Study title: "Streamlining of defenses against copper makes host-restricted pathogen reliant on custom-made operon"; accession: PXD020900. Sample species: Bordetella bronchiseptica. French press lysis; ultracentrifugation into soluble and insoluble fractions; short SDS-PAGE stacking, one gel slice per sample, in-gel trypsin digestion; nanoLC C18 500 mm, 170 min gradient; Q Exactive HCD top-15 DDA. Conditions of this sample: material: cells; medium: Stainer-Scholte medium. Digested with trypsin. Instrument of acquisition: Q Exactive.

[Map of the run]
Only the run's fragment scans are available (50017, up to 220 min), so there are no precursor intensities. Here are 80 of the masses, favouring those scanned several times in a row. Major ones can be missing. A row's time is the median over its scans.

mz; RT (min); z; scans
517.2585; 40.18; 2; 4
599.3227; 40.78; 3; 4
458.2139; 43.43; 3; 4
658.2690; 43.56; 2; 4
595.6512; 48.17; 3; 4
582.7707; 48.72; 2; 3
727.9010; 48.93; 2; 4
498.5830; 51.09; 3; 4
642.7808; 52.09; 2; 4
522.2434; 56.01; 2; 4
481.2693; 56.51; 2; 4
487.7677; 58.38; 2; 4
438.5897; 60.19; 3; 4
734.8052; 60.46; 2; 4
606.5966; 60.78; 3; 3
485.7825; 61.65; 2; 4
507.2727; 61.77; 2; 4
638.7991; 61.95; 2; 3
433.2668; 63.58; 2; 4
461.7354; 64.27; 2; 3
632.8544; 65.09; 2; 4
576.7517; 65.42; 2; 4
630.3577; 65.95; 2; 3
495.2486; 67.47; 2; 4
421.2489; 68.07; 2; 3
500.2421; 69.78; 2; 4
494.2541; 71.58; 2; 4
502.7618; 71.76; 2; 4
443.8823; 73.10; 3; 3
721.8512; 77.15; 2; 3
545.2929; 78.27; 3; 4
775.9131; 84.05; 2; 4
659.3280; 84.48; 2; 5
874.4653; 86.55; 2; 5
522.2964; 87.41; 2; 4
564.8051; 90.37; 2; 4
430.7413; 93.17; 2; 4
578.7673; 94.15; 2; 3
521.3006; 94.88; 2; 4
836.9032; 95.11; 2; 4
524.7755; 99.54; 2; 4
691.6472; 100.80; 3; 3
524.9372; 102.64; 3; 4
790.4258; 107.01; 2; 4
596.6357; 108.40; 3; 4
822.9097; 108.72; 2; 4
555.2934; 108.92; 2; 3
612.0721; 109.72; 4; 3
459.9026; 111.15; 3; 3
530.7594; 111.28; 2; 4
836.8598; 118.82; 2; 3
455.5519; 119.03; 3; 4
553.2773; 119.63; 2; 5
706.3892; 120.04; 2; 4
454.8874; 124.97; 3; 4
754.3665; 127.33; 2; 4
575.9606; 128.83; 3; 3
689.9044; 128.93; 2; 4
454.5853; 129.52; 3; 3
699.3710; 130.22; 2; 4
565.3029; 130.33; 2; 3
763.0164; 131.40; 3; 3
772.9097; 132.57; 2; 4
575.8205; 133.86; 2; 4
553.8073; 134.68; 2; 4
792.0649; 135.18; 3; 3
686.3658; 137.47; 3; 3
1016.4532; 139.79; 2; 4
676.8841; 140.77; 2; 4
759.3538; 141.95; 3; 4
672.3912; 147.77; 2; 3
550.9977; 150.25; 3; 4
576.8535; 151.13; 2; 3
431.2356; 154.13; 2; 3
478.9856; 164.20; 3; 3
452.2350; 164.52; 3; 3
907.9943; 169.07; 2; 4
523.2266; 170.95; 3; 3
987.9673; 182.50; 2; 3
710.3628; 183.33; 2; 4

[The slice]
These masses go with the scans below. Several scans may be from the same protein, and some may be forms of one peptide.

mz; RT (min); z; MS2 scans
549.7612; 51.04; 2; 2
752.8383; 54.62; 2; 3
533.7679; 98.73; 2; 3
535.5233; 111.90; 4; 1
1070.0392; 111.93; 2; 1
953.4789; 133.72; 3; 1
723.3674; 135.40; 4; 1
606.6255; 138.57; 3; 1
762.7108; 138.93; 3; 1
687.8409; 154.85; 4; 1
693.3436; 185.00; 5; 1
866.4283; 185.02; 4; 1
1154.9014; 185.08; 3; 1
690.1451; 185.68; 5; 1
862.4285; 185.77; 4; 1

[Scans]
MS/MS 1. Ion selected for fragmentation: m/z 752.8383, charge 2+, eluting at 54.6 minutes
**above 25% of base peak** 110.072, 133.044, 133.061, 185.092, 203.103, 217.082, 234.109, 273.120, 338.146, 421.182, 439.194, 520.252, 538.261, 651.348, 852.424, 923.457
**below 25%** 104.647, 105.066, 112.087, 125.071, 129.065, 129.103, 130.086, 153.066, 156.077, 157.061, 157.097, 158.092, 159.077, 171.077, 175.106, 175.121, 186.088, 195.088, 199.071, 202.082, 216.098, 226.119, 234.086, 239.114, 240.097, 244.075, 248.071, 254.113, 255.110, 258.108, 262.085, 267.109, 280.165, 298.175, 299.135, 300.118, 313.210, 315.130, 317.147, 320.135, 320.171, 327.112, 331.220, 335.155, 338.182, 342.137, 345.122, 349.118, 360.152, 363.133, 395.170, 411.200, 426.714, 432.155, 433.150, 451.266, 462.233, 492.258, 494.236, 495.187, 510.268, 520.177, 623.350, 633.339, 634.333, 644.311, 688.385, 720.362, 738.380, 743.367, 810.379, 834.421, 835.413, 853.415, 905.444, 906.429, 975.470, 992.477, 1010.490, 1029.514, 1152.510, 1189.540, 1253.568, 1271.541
Best match: AEHTVISNASC(+57.02)TTN (98%)
Protein: Glyceraldehyde-3-phosphate dehydrogenase (gap, A0ABR4R983)
Ions assigned: 110.072 (immonium H); 133.044 (immonium C(cam)); 133.061 (y1); 158.092 (int. NA-CO); 159.077 (int. AS); 185.092 (int. TT-H2O); 186.088 (int. NA); 202.082 (int. SN); 203.103 (int. TT); 216.098 (y2-H2O); 217.082 (y2-NH3); 234.109 (y2); 239.114 (int. HT); 244.075 (int. C(+57.02)T-H2O); 248.071 (int. SC(+57.02)); 255.110 (int. SNA-H2O); 262.085 (int. C(+57.02)T); 267.109 (int. EH); 273.120 (int. SNA); 317.147 (y3-H2O); 320.135 (b3-H2O); 320.171 (int. HTV-H2O); 335.155 (y3); 338.146 (b3); 338.182 (int. HTV); 345.122 (int. C(+57.02)TT-H2O); 349.118 (int. SC(+57.02)T); 360.152 (int. SNAS); 363.133 (int. C(+57.02)TT); 411.200 (a4); 421.182 (b4-H2O); 426.714 (b8²⁺); 433.150 (int. NASC(+57.02)); 439.194 (b4); 451.266 (int. HTVI); 462.233 (b9²⁺); 495.187 (y4); 510.268 (a5); 520.252 (b5-H2O); 538.261 (b5); 623.350 (a6); 633.339 (b6-H2O); 651.348 (b6); 720.362 (b7-H2O); 738.380 (b7); 852.424 (b8); 905.444 (b9-H2O); 906.429 (b9-NH3); 923.457 (b9); 992.477 (b10-H2O); 1010.490 (b10); 1152.510 (b11-H2O); 1253.568 (b12-H2O)

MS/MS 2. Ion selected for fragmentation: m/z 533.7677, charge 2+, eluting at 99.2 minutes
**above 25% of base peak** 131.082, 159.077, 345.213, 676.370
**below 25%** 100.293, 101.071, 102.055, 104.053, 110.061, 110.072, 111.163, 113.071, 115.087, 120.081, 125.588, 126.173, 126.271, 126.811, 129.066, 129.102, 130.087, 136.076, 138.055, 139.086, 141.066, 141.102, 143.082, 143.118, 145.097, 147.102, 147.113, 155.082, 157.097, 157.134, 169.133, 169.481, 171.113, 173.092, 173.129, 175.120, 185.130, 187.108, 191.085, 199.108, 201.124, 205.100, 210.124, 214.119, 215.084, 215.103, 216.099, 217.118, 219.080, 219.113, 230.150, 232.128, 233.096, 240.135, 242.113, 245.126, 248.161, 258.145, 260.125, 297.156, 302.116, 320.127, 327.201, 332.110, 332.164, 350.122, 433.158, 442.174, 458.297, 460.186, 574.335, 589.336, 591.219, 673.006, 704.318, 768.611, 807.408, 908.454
Best match: SATMSMIPTK (99%)
Protein: Glyceraldehyde-3-phosphate dehydrogenase (gap, A0ABR4R983)
Ions assigned: 104.053 (immonium M); 129.102 (y1-H2O); 130.087 (y1-NH3); 131.082 (a2); 141.066 (b2-H2O); 145.097 (int. AT-CO); 147.113 (y1); 155.082 (int. AT-H2O); 159.077 (b2); 171.113 (int. PT-CO); 173.092 (int. AT); 191.085 (int. MS-CO); 199.108 (int. PT); 205.100 (int. TM-CO); 215.084 (int. TM-H2O); 219.080 (int. MS); 230.150 (y2-H2O); 232.128 (a3); 233.096 (int. TM); 242.113 (b3-H2O); 248.161 (y2); 260.125 (b3); 302.116 (int. TMS-H2O); 320.127 (int. TMS); 327.201 (y3-H2O); 332.110 (int. MSM-H2O); 332.164 (int. SMI); 345.213 (y3); 350.122 (int. MSM); 458.297 (y4); 460.186 (b5-H2O); 589.336 (y5); 676.370 (y6); 704.318 (b7-H2O); 807.408 (y7); 908.454 (y8)

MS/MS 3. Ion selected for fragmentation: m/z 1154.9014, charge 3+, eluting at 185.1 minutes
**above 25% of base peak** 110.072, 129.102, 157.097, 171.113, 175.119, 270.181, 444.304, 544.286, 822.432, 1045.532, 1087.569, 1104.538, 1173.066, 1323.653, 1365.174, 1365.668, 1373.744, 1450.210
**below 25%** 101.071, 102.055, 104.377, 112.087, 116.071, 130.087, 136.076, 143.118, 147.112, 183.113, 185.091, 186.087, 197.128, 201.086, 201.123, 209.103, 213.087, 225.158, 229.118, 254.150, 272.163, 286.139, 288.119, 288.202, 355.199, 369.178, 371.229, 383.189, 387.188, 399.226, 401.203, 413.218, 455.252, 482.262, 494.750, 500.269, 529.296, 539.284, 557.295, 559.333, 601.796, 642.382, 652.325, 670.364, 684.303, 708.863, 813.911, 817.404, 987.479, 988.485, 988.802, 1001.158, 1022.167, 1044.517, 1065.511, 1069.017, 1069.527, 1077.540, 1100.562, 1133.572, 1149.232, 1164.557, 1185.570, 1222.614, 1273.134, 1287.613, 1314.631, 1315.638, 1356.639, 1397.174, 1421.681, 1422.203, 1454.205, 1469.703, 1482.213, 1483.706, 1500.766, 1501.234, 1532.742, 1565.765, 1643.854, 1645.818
Best match: LGVETGLM(+15.99)TTVHAYTNDQVLTDVYHEDLRR (99%)
Protein: Glyceraldehyde-3-phosphate dehydrogenase (gap, A0ABR4R983)
Ions assigned: 101.071 (immonium Q); 102.055 (immonium E); 110.072 (immonium H); 112.087 (immonium R-NH3); 129.102 (int. GV-CO); 136.076 (immonium Y); 143.118 (a2); 157.097 (int. GV); 171.113 (b2); 175.119 (y1); 183.113 (int. TV-H2O); 201.123 (int. TV); 209.103 (int. HA); 229.118 (int. VE); 254.150 (int. TGL-H2O); 270.181 (b3); 272.163 (int. TGL); 286.139 (int. GVE); 288.119 (int. ETG); 371.229 (a4); 387.188 (int. GVET); 399.226 (b4); 401.203 (int. ETGL); 413.218 (y6²⁺); 444.304 (y3); 482.262 (b5-H2O); 494.750 (y7²⁺); 500.269 (b5); 529.296 (a6); 539.284 (b6-H2O); 544.286 (y8²⁺); 557.295 (b6); 559.333 (y4); 601.796 (y9²⁺); 642.382 (a7); 652.325 (y10²⁺); 670.364 (b7); 708.863 (y11²⁺); 813.911 (y13-NH3²⁺); 817.404 (b8); 822.432 (y13²⁺); 987.479 (y16²⁺); 988.485 (y7); 1069.017 (y17²⁺); 1069.527 (y17²⁺ M+1); 1087.569 (y8); 1100.562 (b11-H2O); 1104.538 (y18²⁺); 1133.572 (prec-CH4SO³⁺); 1149.232 (prec-NH3³⁺); 1164.557 (y19-NH3²⁺); 1173.066 (y19²⁺); 1185.570 (y9-NH3); 1222.614 (y20²⁺); 1273.134 (y21²⁺); 1314.631 (y22-H2O²⁺); 1323.653 (y22²⁺); 1365.174 (y23-CH4SO²⁺); 1365.668 (y23-CH4SO²⁺ M+1); 1397.174 (y23²⁺); 1450.210 (y25-CH4SO²⁺); 1482.213 (y25²⁺); 1532.742 (y26²⁺); 1643.854 (y13)

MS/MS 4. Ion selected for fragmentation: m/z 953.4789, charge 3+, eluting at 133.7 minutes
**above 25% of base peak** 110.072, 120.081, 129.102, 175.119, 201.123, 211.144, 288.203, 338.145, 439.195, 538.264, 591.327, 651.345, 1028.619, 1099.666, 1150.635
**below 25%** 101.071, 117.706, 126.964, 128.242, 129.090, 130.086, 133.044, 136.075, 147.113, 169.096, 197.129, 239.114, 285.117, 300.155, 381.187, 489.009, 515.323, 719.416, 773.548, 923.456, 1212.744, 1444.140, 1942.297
Best match: AEHTVISNASC(+57.02)TTNC(+57.02)LAPLVKPLHD(-18.01)K (40%) / anything else (60%)
Protein: Glyceraldehyde-3-phosphate dehydrogenase (gap, A0ABR4R983), if the peptide is right
Ions assigned: 110.072 (immonium H); 129.102 (y1-H2O); 130.086 (y1-NH3); 133.044 (immonium C(cam)); 147.113 (y1); 169.096 (int. AP); 201.123 (int. TV); 211.144 (int. PL); 239.114 (int. HT); 338.145 (b3); 381.187 (y3); 439.195 (b4); 538.264 (b5); 591.327 (y5); 651.345 (b6); 719.416 (y6); 923.456 (b9); 1028.619 (y9); 1099.666 (y10); 1212.744 (y11)

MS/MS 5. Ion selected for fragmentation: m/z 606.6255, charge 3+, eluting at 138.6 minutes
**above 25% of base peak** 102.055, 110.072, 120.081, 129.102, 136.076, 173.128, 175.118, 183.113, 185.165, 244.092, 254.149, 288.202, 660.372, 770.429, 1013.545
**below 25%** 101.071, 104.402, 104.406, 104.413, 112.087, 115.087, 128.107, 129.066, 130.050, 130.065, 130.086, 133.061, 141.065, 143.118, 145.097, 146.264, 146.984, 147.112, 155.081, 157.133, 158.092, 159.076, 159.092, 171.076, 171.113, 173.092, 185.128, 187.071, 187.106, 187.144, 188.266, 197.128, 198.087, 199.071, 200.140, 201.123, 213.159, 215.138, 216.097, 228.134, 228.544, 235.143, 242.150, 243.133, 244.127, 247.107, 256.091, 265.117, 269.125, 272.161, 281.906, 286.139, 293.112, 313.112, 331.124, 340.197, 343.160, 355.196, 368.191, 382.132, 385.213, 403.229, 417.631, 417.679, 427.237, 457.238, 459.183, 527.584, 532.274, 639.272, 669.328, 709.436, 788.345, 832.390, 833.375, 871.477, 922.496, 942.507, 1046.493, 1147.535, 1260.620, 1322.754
Best match: TNDQVLTDVYHEDLR (99%)
Protein: Glyceraldehyde-3-phosphate dehydrogenase (gap, A0ABR4R983)
Ions assigned: 101.071 (immonium Q); 102.055 (immonium E); 110.072 (immonium H); 112.087 (immonium R-NH3); 136.076 (immonium Y); 158.092 (y1-NH3); 175.118 (y1); 198.087 (b2-H2O); 199.071 (b2-NH3); 216.097 (b2); 288.202 (y2); 313.112 (b3-H2O); 331.124 (b3); 343.160 (int. DQV); 382.132 (int. HED); 403.229 (y3); 459.183 (b4); 532.274 (y4); 669.328 (y5); 832.390 (y6); 1046.493 (y8); 1147.535 (y9); 1260.620 (y10)

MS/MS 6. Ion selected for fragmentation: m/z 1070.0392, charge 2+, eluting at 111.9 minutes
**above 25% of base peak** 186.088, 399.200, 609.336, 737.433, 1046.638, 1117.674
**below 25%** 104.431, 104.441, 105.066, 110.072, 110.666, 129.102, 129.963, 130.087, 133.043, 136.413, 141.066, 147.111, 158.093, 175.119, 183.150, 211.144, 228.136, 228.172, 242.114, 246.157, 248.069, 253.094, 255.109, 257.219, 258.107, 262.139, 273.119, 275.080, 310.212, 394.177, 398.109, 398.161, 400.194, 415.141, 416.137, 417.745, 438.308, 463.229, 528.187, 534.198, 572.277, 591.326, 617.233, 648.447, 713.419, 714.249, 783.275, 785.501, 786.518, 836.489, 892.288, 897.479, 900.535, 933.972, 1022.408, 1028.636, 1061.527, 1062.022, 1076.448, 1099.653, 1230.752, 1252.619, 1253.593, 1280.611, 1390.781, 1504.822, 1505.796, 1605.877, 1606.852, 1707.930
Best match: NASC(+57.02)TTNC(+57.02)LAPLVKPLHDK (99%)
Protein: Glyceraldehyde-3-phosphate dehydrogenase (gap, A0ABR4R983)
Ions assigned: 110.072 (immonium H); 129.102 (y1-H2O); 130.087 (y1-NH3); 133.043 (immonium C(cam)); 147.111 (y1); 158.093 (a2); 183.150 (int. PL-CO); 186.088 (b2); 211.144 (int. PL); 228.172 (int. VK); 248.069 (int. SC(+57.02)); 253.094 (int. HD); 255.109 (b3-H2O); 262.139 (y2); 273.119 (b3); 275.080 (int. NC(+57.02)); 310.212 (int. PLV); 399.200 (y3); 415.141 (b4-H2O); 438.308 (int. PLVK); 463.229 (int. PLHD); 534.198 (b5); 591.326 (y5-H2O); 609.336 (y5); 617.233 (b6-H2O); 648.447 (int. PLVKPL); 737.433 (y6); 836.489 (y7); 892.288 (b8-NH3); 933.972 (y16²⁺); 1022.408 (b9); 1028.636 (y9-H2O); 1046.638 (y9); 1061.527 (prec-NH3²⁺); 1062.022 (prec-NH3²⁺ M+1); 1099.653 (y10-H2O); 1117.674 (y10); 1230.752 (y11); 1390.781 (y12); 1504.822 (y13); 1605.877 (y14)

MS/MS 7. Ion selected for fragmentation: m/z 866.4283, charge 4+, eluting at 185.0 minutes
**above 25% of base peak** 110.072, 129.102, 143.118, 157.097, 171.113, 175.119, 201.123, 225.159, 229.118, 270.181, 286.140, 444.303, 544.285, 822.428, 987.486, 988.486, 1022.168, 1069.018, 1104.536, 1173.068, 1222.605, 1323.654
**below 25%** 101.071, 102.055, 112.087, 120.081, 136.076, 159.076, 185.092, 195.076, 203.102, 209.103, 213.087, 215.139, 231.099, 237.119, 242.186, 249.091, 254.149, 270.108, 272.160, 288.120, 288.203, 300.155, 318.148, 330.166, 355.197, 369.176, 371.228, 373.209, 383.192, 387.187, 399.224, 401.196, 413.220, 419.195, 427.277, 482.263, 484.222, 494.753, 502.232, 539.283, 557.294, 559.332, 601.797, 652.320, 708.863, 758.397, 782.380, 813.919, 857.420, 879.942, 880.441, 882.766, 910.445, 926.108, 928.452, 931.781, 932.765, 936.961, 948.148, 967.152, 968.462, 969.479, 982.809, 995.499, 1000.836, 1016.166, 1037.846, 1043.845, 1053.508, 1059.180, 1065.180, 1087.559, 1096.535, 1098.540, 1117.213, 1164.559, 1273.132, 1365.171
Same neutral mass as scan 3, at another charge and at about the same time. Shared peaks include that scan's y13²⁺, y16²⁺, y17²⁺, y18²⁺, y19²⁺, y20²⁺, y21²⁺ and y22²⁺.
Best match: LGVETGLM(+15.99)TTVHAYTNDQVLTDVYHEDLRR (99%)
Protein: Glyceraldehyde-3-phosphate dehydrogenase (gap, A0ABR4R983)
Ions assigned: 101.071 (immonium Q); 102.055 (immonium E); 110.072 (immonium H); 112.087 (immonium R-NH3); 129.102 (int. GV-CO); 136.076 (immonium Y); 143.118 (a2); 157.097 (int. GV); 159.076 (int. TG); 171.113 (b2); 175.119 (y1); 185.092 (int. TT-H2O); 201.123 (int. TV); 203.102 (int. TT); 209.103 (int. HA); 213.087 (int. ET-H2O); 215.139 (int. LT); 229.118 (int. VE); 231.099 (int. ET); 242.186 (a3); 249.091 (int. M(+15.99)T); 254.149 (int. TGL-H2O); 270.108 (int. ETG-H2O); 270.181 (b3); 272.160 (int. TGL); 286.140 (int. GVE); 288.120 (int. ETG); 318.148 (int. GLM(+15.99)); 330.166 (y7³⁺); 371.228 (a4); 387.187 (int. GVET); 399.224 (b4); 413.220 (y6²⁺); 419.195 (int. TGLM(+15.99)); 427.277 (y3-NH3); 444.303 (y3); 482.263 (b5-H2O); 494.753 (y7²⁺); 539.283 (b6-H2O); 544.285 (y8²⁺); 557.294 (b6); 559.332 (y4); 601.797 (y9²⁺); 652.320 (y10²⁺); 708.863 (y11²⁺); 758.397 (y12²⁺); 782.380 (y19³⁺); 813.919 (y13-NH3²⁺); 822.428 (y13²⁺); 879.942 (y14²⁺); 880.441 (y14²⁺ M+1); 882.766 (y22³⁺); 928.452 (y15-NH3²⁺); 931.781 (y23³⁺); 936.961 (y15²⁺); 969.479 (y24³⁺); 987.486 (y16²⁺); 988.486 (y7); 1022.168 (y26³⁺); 1065.180 (y27³⁺); 1069.018 (y17²⁺); 1087.559 (y8); 1104.536 (y18²⁺); 1117.213 (y29³⁺); 1164.559 (y19-NH3²⁺); 1173.068 (y19²⁺); 1222.605 (y20²⁺); 1273.132 (y21²⁺); 1323.654 (y22²⁺)

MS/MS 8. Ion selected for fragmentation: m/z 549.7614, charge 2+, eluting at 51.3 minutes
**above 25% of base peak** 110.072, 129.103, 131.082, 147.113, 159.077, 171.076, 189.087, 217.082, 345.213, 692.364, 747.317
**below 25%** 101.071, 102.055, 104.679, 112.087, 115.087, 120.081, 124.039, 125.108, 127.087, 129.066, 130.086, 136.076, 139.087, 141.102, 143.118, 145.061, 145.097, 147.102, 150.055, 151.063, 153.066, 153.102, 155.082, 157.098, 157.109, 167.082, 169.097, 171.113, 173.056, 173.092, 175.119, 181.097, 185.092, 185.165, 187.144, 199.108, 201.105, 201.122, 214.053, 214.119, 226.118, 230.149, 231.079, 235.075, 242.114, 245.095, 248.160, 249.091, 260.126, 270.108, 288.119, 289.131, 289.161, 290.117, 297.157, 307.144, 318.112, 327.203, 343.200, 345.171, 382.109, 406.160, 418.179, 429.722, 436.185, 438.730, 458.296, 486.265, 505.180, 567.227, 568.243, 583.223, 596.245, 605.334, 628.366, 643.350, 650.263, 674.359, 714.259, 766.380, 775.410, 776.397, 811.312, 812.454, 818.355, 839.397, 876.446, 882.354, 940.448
Against scan 2, this peptide measures about 31.99 Da heavier. The peaks in common include that scan's b2, b3, y1, y2, y3 and y4. Shifted by that mass: that scan's y7 to 839.397, y8 to 940.448.
Best match: SATM(+15.99)SM(+15.99)IPTK (99%)
Protein: Glyceraldehyde-3-phosphate dehydrogenase (gap, A0ABR4R983)
Ions assigned: 129.103 (y1-H2O); 130.086 (y1-NH3); 131.082 (a2); 147.113 (y1); 159.077 (b2); 230.149 (y2-H2O); 242.114 (b3-H2O); 248.160 (y2); 260.126 (b3); 327.203 (y3-H2O); 345.213 (y3); 382.109 (int. M(+15.99)SM(+15.99)); 458.296 (y4); 605.334 (y5); 628.366 (y6-CH4SO); 674.359 (y6-H2O); 692.364 (y6); 839.397 (y7); 876.446 (y8-CH4SO); 940.448 (y8)
Probable second peptide in the scan: TDAPM(+15.99)MEC(+57.02)K (2+, m/z 549.72): 217.082 (b2); 288.119 (b3); 307.144 (y2); 436.185 (y3); 567.227 (y4); 714.259 (y5); 811.312 (y6); 882.354 (y7)

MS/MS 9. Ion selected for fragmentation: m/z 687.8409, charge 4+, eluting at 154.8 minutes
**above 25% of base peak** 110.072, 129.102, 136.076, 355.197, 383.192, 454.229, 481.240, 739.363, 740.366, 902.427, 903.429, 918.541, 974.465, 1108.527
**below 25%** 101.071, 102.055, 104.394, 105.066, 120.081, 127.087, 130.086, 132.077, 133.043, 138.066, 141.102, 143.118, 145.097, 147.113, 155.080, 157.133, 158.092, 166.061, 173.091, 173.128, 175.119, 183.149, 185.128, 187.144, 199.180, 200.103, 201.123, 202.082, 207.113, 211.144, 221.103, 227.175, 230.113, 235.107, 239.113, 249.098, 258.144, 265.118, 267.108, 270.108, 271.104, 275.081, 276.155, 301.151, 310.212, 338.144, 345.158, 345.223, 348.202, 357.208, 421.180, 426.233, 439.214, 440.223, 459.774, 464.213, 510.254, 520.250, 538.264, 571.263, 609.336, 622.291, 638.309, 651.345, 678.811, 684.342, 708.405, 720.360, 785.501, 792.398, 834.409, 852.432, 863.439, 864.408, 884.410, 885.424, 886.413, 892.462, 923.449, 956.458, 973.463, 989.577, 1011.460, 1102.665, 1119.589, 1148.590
Relative to scan 1, this peptide measures about 1243.67 Da heavier. Shared peaks include that scan's b3, b5 and b6.
Best match: AEHTVISNASC(+57.02)TTNC(+57.02)LAPLVKPLHD (99%)
Protein: Glyceraldehyde-3-phosphate dehydrogenase (gap, A0ABR4R983)
Ions assigned: 102.055 (immonium E); 110.072 (immonium H); 133.043 (immonium C(cam)); 173.091 (a2); 271.104 (y2); 338.144 (b3); 421.180 (b4-H2O); 459.774 (y8²⁺); 481.240 (y4); 520.250 (b5-H2O); 538.264 (b5); 609.336 (y5); 651.345 (b6); 708.405 (y6); 834.409 (b8-H2O); 918.541 (y8); 989.577 (y9); 1102.665 (y10)

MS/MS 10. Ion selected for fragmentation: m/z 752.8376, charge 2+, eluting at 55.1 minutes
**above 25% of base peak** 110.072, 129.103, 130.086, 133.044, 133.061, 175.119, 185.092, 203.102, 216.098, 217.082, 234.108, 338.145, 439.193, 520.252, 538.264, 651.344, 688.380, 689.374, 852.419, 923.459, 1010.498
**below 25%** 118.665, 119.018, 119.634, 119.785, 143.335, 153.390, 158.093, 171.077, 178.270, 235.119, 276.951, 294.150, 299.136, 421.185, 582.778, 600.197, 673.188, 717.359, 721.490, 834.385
The same precursor as scan 1. Recurring here: that scan's b4, b5, b6, b8, b9, b10, y1 and y2.
Best match: AEHTVISNASC(+57.02)TTN (99%)
Protein: Glyceraldehyde-3-phosphate dehydrogenase (gap, A0ABR4R983)
Ions assigned: 110.072 (immonium H); 133.044 (immonium C(cam)); 133.061 (y1); 185.092 (int. TT-H2O); 203.102 (int. TT); 216.098 (y2-H2O); 217.082 (y2-NH3); 234.108 (y2); 338.145 (b3); 421.185 (b4-H2O); 439.193 (b4); 520.252 (b5-H2O); 538.264 (b5); 651.344 (b6); 852.419 (b8); 923.459 (b9); 1010.498 (b10)

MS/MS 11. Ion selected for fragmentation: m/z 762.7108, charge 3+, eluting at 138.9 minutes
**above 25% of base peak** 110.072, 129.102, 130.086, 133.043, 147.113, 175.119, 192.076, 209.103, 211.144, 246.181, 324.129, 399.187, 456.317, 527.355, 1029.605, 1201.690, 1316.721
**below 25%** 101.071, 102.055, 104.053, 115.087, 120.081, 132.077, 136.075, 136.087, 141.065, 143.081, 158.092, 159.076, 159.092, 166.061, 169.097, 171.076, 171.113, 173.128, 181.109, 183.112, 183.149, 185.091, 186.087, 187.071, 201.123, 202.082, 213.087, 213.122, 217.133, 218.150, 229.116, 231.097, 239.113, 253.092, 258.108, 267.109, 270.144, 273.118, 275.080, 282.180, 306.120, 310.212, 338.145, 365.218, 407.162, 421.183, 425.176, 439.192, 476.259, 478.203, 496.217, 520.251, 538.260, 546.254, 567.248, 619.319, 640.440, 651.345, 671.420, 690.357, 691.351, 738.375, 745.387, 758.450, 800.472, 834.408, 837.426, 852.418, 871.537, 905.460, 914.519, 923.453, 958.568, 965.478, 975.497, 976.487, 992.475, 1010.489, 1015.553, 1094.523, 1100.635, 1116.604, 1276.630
Compared with scan 9, this peptide measures about 462.22 Da lighter. Recurring here: scan 9's b3, b5 and b6. Moved by the same mass: scan 9's y5 to 147.113 (y1 here), y6 to 246.181 (y2 here), y8 to 456.317 (y4 here), y9 to 527.355 (y5 here), y10 to 640.440 (y6 here).
Best match: AEHTVISNASC(+57.02)TTNC(+57.02)LAPLVK (95%)
Protein: Glyceraldehyde-3-phosphate dehydrogenase (gap, A0ABR4R983)
Ions assigned: 102.055 (immonium E); 110.072 (immonium H); 129.102 (y1-H2O); 130.086 (y1-NH3); 133.043 (immonium C(cam)); 147.113 (y1); 246.181 (y2); 273.118 (int. SNA); 282.180 (int. LAP); 310.212 (int. PLV); 338.145 (b3); 421.183 (b4-H2O); 439.192 (b4); 456.317 (y4); 520.251 (b5-H2O); 527.355 (y5); 538.260 (b5); 640.440 (y6); 651.345 (b6); 738.375 (b7); 800.472 (y7); 834.408 (b8-H2O); 852.418 (b8); 914.519 (y8); 923.453 (b9); 992.475 (b10-H2O); 1010.489 (b10); 1015.553 (y9); 1116.604 (y10); 1276.630 (y11)

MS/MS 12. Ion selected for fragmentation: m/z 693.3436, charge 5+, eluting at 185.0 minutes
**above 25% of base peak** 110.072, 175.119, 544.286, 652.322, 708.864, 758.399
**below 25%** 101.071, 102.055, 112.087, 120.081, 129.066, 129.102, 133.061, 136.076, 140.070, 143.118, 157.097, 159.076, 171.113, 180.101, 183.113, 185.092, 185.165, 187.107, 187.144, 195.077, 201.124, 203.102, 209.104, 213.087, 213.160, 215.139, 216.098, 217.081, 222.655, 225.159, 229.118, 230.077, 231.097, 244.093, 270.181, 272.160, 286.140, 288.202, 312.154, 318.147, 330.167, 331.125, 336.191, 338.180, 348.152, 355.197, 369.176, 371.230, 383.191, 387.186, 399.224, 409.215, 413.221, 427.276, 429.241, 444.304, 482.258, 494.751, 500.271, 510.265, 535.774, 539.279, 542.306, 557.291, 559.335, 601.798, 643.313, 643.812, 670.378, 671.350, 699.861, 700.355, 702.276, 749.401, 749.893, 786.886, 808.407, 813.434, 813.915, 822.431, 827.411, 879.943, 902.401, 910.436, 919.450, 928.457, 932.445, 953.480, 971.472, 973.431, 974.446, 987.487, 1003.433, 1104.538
The same neutral mass as scan 3, in a different charge state and at about the same time. Shared peaks include scan 3's y7²⁺, y8²⁺, y9²⁺, y10²⁺, y11²⁺, y13²⁺, y16²⁺ and y18²⁺.
Best match: LGVETGLM(+15.99)TTVHAYTNDQVLTDVYHEDLRR (99%)
Protein: Glyceraldehyde-3-phosphate dehydrogenase (gap, A0ABR4R983)
Ions assigned: 101.071 (immonium Q); 102.055 (immonium E); 110.072 (immonium H); 112.087 (immonium R-NH3); 129.102 (int. GV-CO); 136.076 (immonium Y); 143.118 (a2); 157.097 (int. GV); 159.076 (int. TG); 171.113 (b2); 175.119 (y1); 183.113 (int. TV-H2O); 185.092 (int. TT-H2O); 185.165 (int. VL-CO); 187.144 (int. LT-CO); 201.124 (int. TV); 203.102 (int. TT); 209.104 (int. HA); 213.087 (int. ET-H2O); 213.160 (int. VL); 215.139 (int. LT); 216.098 (int. TN); 217.081 (int. TD); 222.655 (y3²⁺); 229.118 (int. VE); 230.077 (int. ND); 231.097 (int. ET); 244.093 (int. DQ); 270.181 (b3); 272.160 (int. TGL); 286.140 (int. GVE); 318.147 (int. GLM(+15.99)); 330.167 (y7³⁺); 331.125 (int. TND); 338.180 (int. TVH); 371.230 (a4); 387.186 (int. GVET); 399.224 (b4); 413.221 (y6²⁺); 427.276 (y3-NH3); 444.304 (y3); 482.258 (b5-H2O); 494.751 (y7²⁺); 500.271 (b5); 535.774 (y8-NH3²⁺); 539.279 (b6-H2O); 542.306 (y4-NH3); 544.286 (y8²⁺); 557.291 (b6); 559.335 (y4); 601.798 (y9²⁺); 643.313 (y10-H2O²⁺); 643.812 (y10-NH3²⁺); 652.322 (y10²⁺); 670.378 (b7); 671.350 (y5-NH3); 699.861 (y11-H2O²⁺); 700.355 (y11-NH3²⁺); 708.864 (y11²⁺); 758.399 (y12²⁺); 786.886 (b15-H2O²⁺); 808.407 (y6-NH3); 813.915 (y13-NH3²⁺); 822.431 (y13²⁺); 879.943 (y14²⁺); 910.436 (b17²⁺); 928.457 (y15-NH3²⁺); 971.472 (y7-NH3); 987.487 (y16²⁺); 1104.538 (y18²⁺)

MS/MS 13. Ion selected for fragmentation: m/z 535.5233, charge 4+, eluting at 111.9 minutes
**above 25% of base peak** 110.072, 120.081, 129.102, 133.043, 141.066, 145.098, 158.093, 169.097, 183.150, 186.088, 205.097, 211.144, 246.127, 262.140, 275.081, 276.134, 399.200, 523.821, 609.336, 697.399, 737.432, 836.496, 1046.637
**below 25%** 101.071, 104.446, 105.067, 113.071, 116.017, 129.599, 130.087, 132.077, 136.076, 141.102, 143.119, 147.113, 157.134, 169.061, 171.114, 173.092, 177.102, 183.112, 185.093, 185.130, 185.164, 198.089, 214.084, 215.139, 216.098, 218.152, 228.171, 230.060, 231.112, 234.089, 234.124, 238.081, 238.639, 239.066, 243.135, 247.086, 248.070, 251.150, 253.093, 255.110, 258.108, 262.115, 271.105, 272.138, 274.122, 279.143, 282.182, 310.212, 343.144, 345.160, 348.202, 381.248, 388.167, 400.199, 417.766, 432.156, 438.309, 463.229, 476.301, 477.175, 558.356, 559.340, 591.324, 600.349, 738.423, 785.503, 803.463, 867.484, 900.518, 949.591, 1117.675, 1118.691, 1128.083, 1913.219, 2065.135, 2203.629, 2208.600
Same neutral mass as scan 6, in a different charge state and at about the same time. Recurring here: scan 6's y1, y2, y3, y5, y6, y7, y9 and y10.
Best match: NASC(+57.02)TTNC(+57.02)LAPLVKPLHDK (99%)
Protein: Glyceraldehyde-3-phosphate dehydrogenase (gap, A0ABR4R983)
Ions assigned: 110.072 (immonium H); 129.102 (y1-H2O); 130.087 (y1-NH3); 133.043 (immonium C(cam)); 147.113 (y1); 158.093 (a2); 169.061 (b2-NH3); 186.088 (b2); 255.110 (b3-H2O); 262.140 (y2); 282.182 (int. LAP); 310.212 (int. PLV); 345.160 (int. C(+57.02)LA); 348.202 (int. PLH); 381.248 (int. APLV); 388.167 (int. NC(+57.02)L); 399.200 (y3); 438.309 (int. PLVK); 463.229 (int. PLHD); 476.301 (int. KPLH); 477.175 (int. C(+57.02)TTN); 523.821 (y9²⁺); 559.340 (y10²⁺); 591.324 (y5-H2O); 609.336 (y5); 737.432 (y6); 836.496 (y7); 949.591 (y8); 1046.637 (y9); 1117.675 (y10)

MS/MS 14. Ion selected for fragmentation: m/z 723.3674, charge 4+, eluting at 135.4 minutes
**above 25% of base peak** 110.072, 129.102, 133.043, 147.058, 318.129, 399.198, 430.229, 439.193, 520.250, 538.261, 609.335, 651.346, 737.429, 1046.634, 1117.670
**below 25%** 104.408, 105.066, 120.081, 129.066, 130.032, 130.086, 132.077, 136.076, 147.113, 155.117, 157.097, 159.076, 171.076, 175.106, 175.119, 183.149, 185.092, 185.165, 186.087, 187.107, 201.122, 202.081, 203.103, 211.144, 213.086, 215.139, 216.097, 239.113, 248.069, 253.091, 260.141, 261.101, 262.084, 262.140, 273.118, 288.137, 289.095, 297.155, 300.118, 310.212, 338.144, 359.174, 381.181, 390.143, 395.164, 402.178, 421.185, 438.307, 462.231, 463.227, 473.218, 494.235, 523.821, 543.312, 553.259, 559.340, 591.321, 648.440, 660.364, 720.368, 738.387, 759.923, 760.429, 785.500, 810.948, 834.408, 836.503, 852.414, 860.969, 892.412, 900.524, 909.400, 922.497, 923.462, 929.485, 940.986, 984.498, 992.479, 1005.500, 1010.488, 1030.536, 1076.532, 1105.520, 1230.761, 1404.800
Relative to scan 9, this peptide measures about 142.11 Da heavier. The peaks in common include scan 9's b3, b5 and b6.
Best match: AEHTVISNASC(+57.02)TTNC(+71.04)LAPLVKPLHDK (90%)
Protein: Glyceraldehyde-3-phosphate dehydrogenase (gap, A0ABR4R983)
Ions assigned: 110.072 (immonium H); 129.102 (y1-H2O); 130.086 (y1-NH3); 133.043 (immonium C(cam)); 147.113 (y1); 159.076 (int. AS); 175.106 (int. TT-CO); 183.149 (int. PL-CO); 185.092 (int. TT-H2O); 186.087 (int. NA); 201.122 (int. TV); 202.081 (int. SN); 203.103 (int. TT); 211.144 (int. PL); 216.097 (int. TN); 239.113 (int. HT); 248.069 (int. SC(+57.02)); 253.091 (int. HD); 260.141 (int. C(+71.04)L-CO); 261.101 (int. NC(+71.04)-CO); 262.084 (int. C(+57.02)T); 262.140 (y2); 273.118 (int. SNA); 288.137 (int. C(+71.04)L); 289.095 (int. NC(+71.04)); 310.212 (int. PLV); 338.144 (b3); 359.174 (int. C(+71.04)LA); 390.143 (int. TNC(+71.04)); 399.198 (y3); 402.178 (int. NC(+71.04)L); 421.185 (b4-H2O); 438.307 (int. PLVK); 439.193 (b4); 462.231 (b9²⁺); 463.227 (int. PLHD); 473.218 (int. NC(+71.04)LA); 520.250 (b5-H2O); 523.821 (y9²⁺); 538.261 (b5); 559.340 (y10²⁺); 591.321 (y5-H2O); 609.335 (y5); 648.440 (int. PLVKPL); 651.346 (b6); 720.368 (b7-H2O); 737.429 (y6); 759.923 (y13²⁺); 760.429 (y13²⁺ M+1); 834.408 (b8-H2O); 836.503 (y7); 852.414 (b8); 860.969 (y15²⁺); 923.462 (b9); 940.986 (y16²⁺); 984.498 (y17²⁺); 992.479 (b10-H2O); 1010.488 (b10); 1046.634 (y9); 1117.670 (y10); 1230.761 (y11); 1404.800 (y12)

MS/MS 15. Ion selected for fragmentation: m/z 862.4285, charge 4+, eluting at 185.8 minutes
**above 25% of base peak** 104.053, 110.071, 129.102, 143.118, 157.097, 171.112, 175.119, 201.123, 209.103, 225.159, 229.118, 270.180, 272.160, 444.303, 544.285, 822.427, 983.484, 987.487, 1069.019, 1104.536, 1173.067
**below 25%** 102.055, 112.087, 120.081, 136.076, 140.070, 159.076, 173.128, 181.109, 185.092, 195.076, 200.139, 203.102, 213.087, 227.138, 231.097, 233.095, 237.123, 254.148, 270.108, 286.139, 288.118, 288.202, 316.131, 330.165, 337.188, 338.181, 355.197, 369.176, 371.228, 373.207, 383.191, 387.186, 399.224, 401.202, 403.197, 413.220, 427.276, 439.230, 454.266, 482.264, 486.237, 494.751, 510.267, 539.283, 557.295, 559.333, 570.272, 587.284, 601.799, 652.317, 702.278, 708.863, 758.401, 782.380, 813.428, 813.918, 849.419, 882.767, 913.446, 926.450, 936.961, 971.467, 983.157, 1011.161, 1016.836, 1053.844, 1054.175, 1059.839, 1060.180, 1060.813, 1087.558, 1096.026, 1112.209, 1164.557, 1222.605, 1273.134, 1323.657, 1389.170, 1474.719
Compared with scan 12, this peptide measures about 16.00 Da lighter. Recurring here: that scan's y8²⁺, y9²⁺, y10²⁺, y11²⁺, y12²⁺, y13²⁺, y16²⁺ and y18²⁺.
Best match: LGVETGLMTTVHAYTNDQVLTDVYHEDLRR (99%)
Protein: Glyceraldehyde-3-phosphate dehydrogenase (gap, A0ABR4R983)
Ions assigned: 102.055 (immonium E); 104.053 (immonium M); 110.071 (immonium H); 112.087 (immonium R-NH3); 129.102 (int. GV-CO); 136.076 (immonium Y); 143.118 (a2); 157.097 (int. GV); 159.076 (int. TG); 171.112 (b2); 173.128 (int. TV-CO); 175.119 (y1); 181.109 (int. HA-CO); 185.092 (int. TT-H2O); 201.123 (int. TV); 203.102 (int. TT); 209.103 (int. HA); 213.087 (int. ET-H2O); 229.118 (int. VE); 231.097 (int. ET); 233.095 (int. MT); 254.148 (int. TGL-H2O); 270.108 (int. ETG-H2O); 270.180 (b3); 272.160 (int. TGL); 286.139 (int. GVE); 288.118 (int. ETG); 330.165 (y7³⁺); 338.181 (int. TVH); 371.228 (a4); 387.186 (int. GVET); 399.224 (b4); 401.202 (int. ETGL); 403.197 (int. TGLM); 413.220 (y6²⁺); 427.276 (y3-NH3); 439.230 (int. TTVH); 444.303 (y3); 482.264 (b5-H2O); 486.237 (y7-NH3²⁺); 494.751 (y7²⁺); 539.283 (b6-H2O); 544.285 (y8²⁺); 557.295 (b6); 559.333 (y4); 601.799 (y9²⁺); 652.317 (y10²⁺); 708.863 (y11²⁺); 758.401 (y12²⁺); 782.380 (y19³⁺); 813.428 (y13-H2O²⁺); 813.918 (y13-NH3²⁺); 822.427 (y13²⁺); 882.767 (y22³⁺); 926.450 (y23³⁺); 936.961 (y15²⁺); 971.467 (y7-NH3); 983.157 (y25³⁺); 983.484 (y25³⁺ M+1); 987.487 (y16²⁺); 1016.836 (y26³⁺); 1059.839 (y27³⁺); 1060.180 (y27³⁺ M+1); 1069.019 (y17²⁺); 1087.558 (y8); 1096.026 (y18-NH3²⁺); 1104.536 (y18²⁺); 1164.557 (y19-NH3²⁺); 1173.067 (y19²⁺); 1222.605 (y20²⁺); 1273.134 (y21²⁺); 1323.657 (y22²⁺); 1389.170 (y23²⁺)

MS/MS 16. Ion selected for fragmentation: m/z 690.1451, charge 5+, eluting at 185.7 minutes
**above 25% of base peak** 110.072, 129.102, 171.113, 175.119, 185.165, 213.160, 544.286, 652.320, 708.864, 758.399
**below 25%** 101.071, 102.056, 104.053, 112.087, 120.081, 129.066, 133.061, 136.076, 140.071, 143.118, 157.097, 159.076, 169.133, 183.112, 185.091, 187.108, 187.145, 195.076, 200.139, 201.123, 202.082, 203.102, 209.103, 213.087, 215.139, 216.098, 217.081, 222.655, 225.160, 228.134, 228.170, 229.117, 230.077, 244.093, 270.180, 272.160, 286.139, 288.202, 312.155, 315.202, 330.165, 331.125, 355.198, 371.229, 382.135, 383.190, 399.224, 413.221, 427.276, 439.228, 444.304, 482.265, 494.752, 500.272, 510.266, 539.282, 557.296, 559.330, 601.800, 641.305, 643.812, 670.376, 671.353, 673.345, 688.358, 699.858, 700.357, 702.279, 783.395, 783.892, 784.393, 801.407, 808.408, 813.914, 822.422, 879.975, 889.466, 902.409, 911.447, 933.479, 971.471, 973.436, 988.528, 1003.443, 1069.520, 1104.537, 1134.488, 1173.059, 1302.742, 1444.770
The same neutral mass as scan 15, in a different charge state and at about the same time. Shared peaks include scan 15's y8²⁺, y9²⁺, y10²⁺, y11²⁺, y12²⁺, y13²⁺, y18²⁺ and y19²⁺.
Best match: LGVETGLMTTVHAYTNDQVLTDVYHEDLRR (99%)
Protein: Glyceraldehyde-3-phosphate dehydrogenase (gap, A0ABR4R983)
Ions assigned: 101.071 (immonium Q); 102.056 (immonium E); 104.053 (immonium M); 110.072 (immonium H); 112.087 (immonium R-NH3); 129.102 (int. GV-CO); 136.076 (immonium Y); 143.118 (a2); 157.097 (int. GV); 159.076 (int. TG); 171.113 (b2); 175.119 (y1); 183.112 (int. TV-H2O); 185.091 (int. TT-H2O); 185.165 (int. VL-CO); 187.145 (int. LT-CO); 200.139 (int. QV-CO); 201.123 (int. TV); 202.082 (int. ND-CO); 203.102 (int. TT); 209.103 (int. HA); 213.160 (int. VL); 215.139 (int. LT); 216.098 (int. TN); 217.081 (int. TD); 222.655 (y3²⁺); 228.134 (int. QV); 229.117 (int. VE); 230.077 (int. ND); 244.093 (int. DQ); 270.180 (b3); 272.160 (int. TGL); 286.139 (int. GVE); 312.155 (int. VET-H2O); 330.165 (int. VET); 331.125 (int. TND); 371.229 (a4); 382.135 (int. HED); 399.224 (b4); 413.221 (y6²⁺); 427.276 (y3-NH3); 439.228 (int. TTVH); 444.304 (y3); 482.265 (b5-H2O); 494.752 (y7²⁺); 500.272 (b5); 539.282 (b6-H2O); 544.286 (y8²⁺); 557.296 (b6); 559.330 (y4); 601.800 (y9²⁺); 643.812 (y10-NH3²⁺); 652.320 (y10²⁺); 670.376 (b7); 671.353 (y5-NH3); 699.858 (y11-H2O²⁺); 700.357 (y11-NH3²⁺); 708.864 (y11²⁺); 758.399 (y12²⁺); 808.408 (y6-NH3); 813.914 (y13-NH3²⁺); 822.422 (y13²⁺); 971.471 (y7-NH3); 1104.537 (y18²⁺); 1173.059 (y19²⁺)

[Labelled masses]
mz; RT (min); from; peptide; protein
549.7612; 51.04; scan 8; SATM(+15.99)SM(+15.99)IPTK; gap
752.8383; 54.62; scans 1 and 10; AEHTVISNASC(+57.02)TTN; gap
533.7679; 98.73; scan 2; SATMSMIPTK; gap
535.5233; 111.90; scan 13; NASC(+57.02)TTNC(+57.02)LAPLVKPLHDK; gap
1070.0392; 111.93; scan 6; NASC(+57.02)TTNC(+57.02)LAPLVKPLHDK; gap
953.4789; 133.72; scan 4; AEHTVISNASC(+57.02)TTNC(+57.02)LAPLVKPLHD(-18.01)K (only a guess); gap, if the peptide is right
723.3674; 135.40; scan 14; AEHTVISNASC(+57.02)TTNC(+71.04)LAPLVKPLHDK; gap
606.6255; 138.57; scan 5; TNDQVLTDVYHEDLR; gap
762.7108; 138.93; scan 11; AEHTVISNASC(+57.02)TTNC(+57.02)LAPLVK; gap
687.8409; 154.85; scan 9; AEHTVISNASC(+57.02)TTNC(+57.02)LAPLVKPLHD; gap
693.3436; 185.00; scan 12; LGVETGLM(+15.99)TTVHAYTNDQVLTDVYHEDLRR; gap
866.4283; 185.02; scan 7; LGVETGLM(+15.99)TTVHAYTNDQVLTDVYHEDLRR; gap
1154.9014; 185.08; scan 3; LGVETGLM(+15.99)TTVHAYTNDQVLTDVYHEDLRR; gap
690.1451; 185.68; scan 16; LGVETGLMTTVHAYTNDQVLTDVYHEDLRR; gap
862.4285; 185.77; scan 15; LGVETGLMTTVHAYTNDQVLTDVYHEDLRR; gap

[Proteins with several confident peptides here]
- Scans 1, 2, 3, 5, 6, 7, 8, 9, 10, 11, 12, 13, 14, 15 and 16: 8 peptides of Glyceraldehyde-3-phosphate dehydrogenase (gap, A0ABR4R983). These scans cover residues 145-200 and 203-212 of its 336 residues. Scan 4 may belong here too.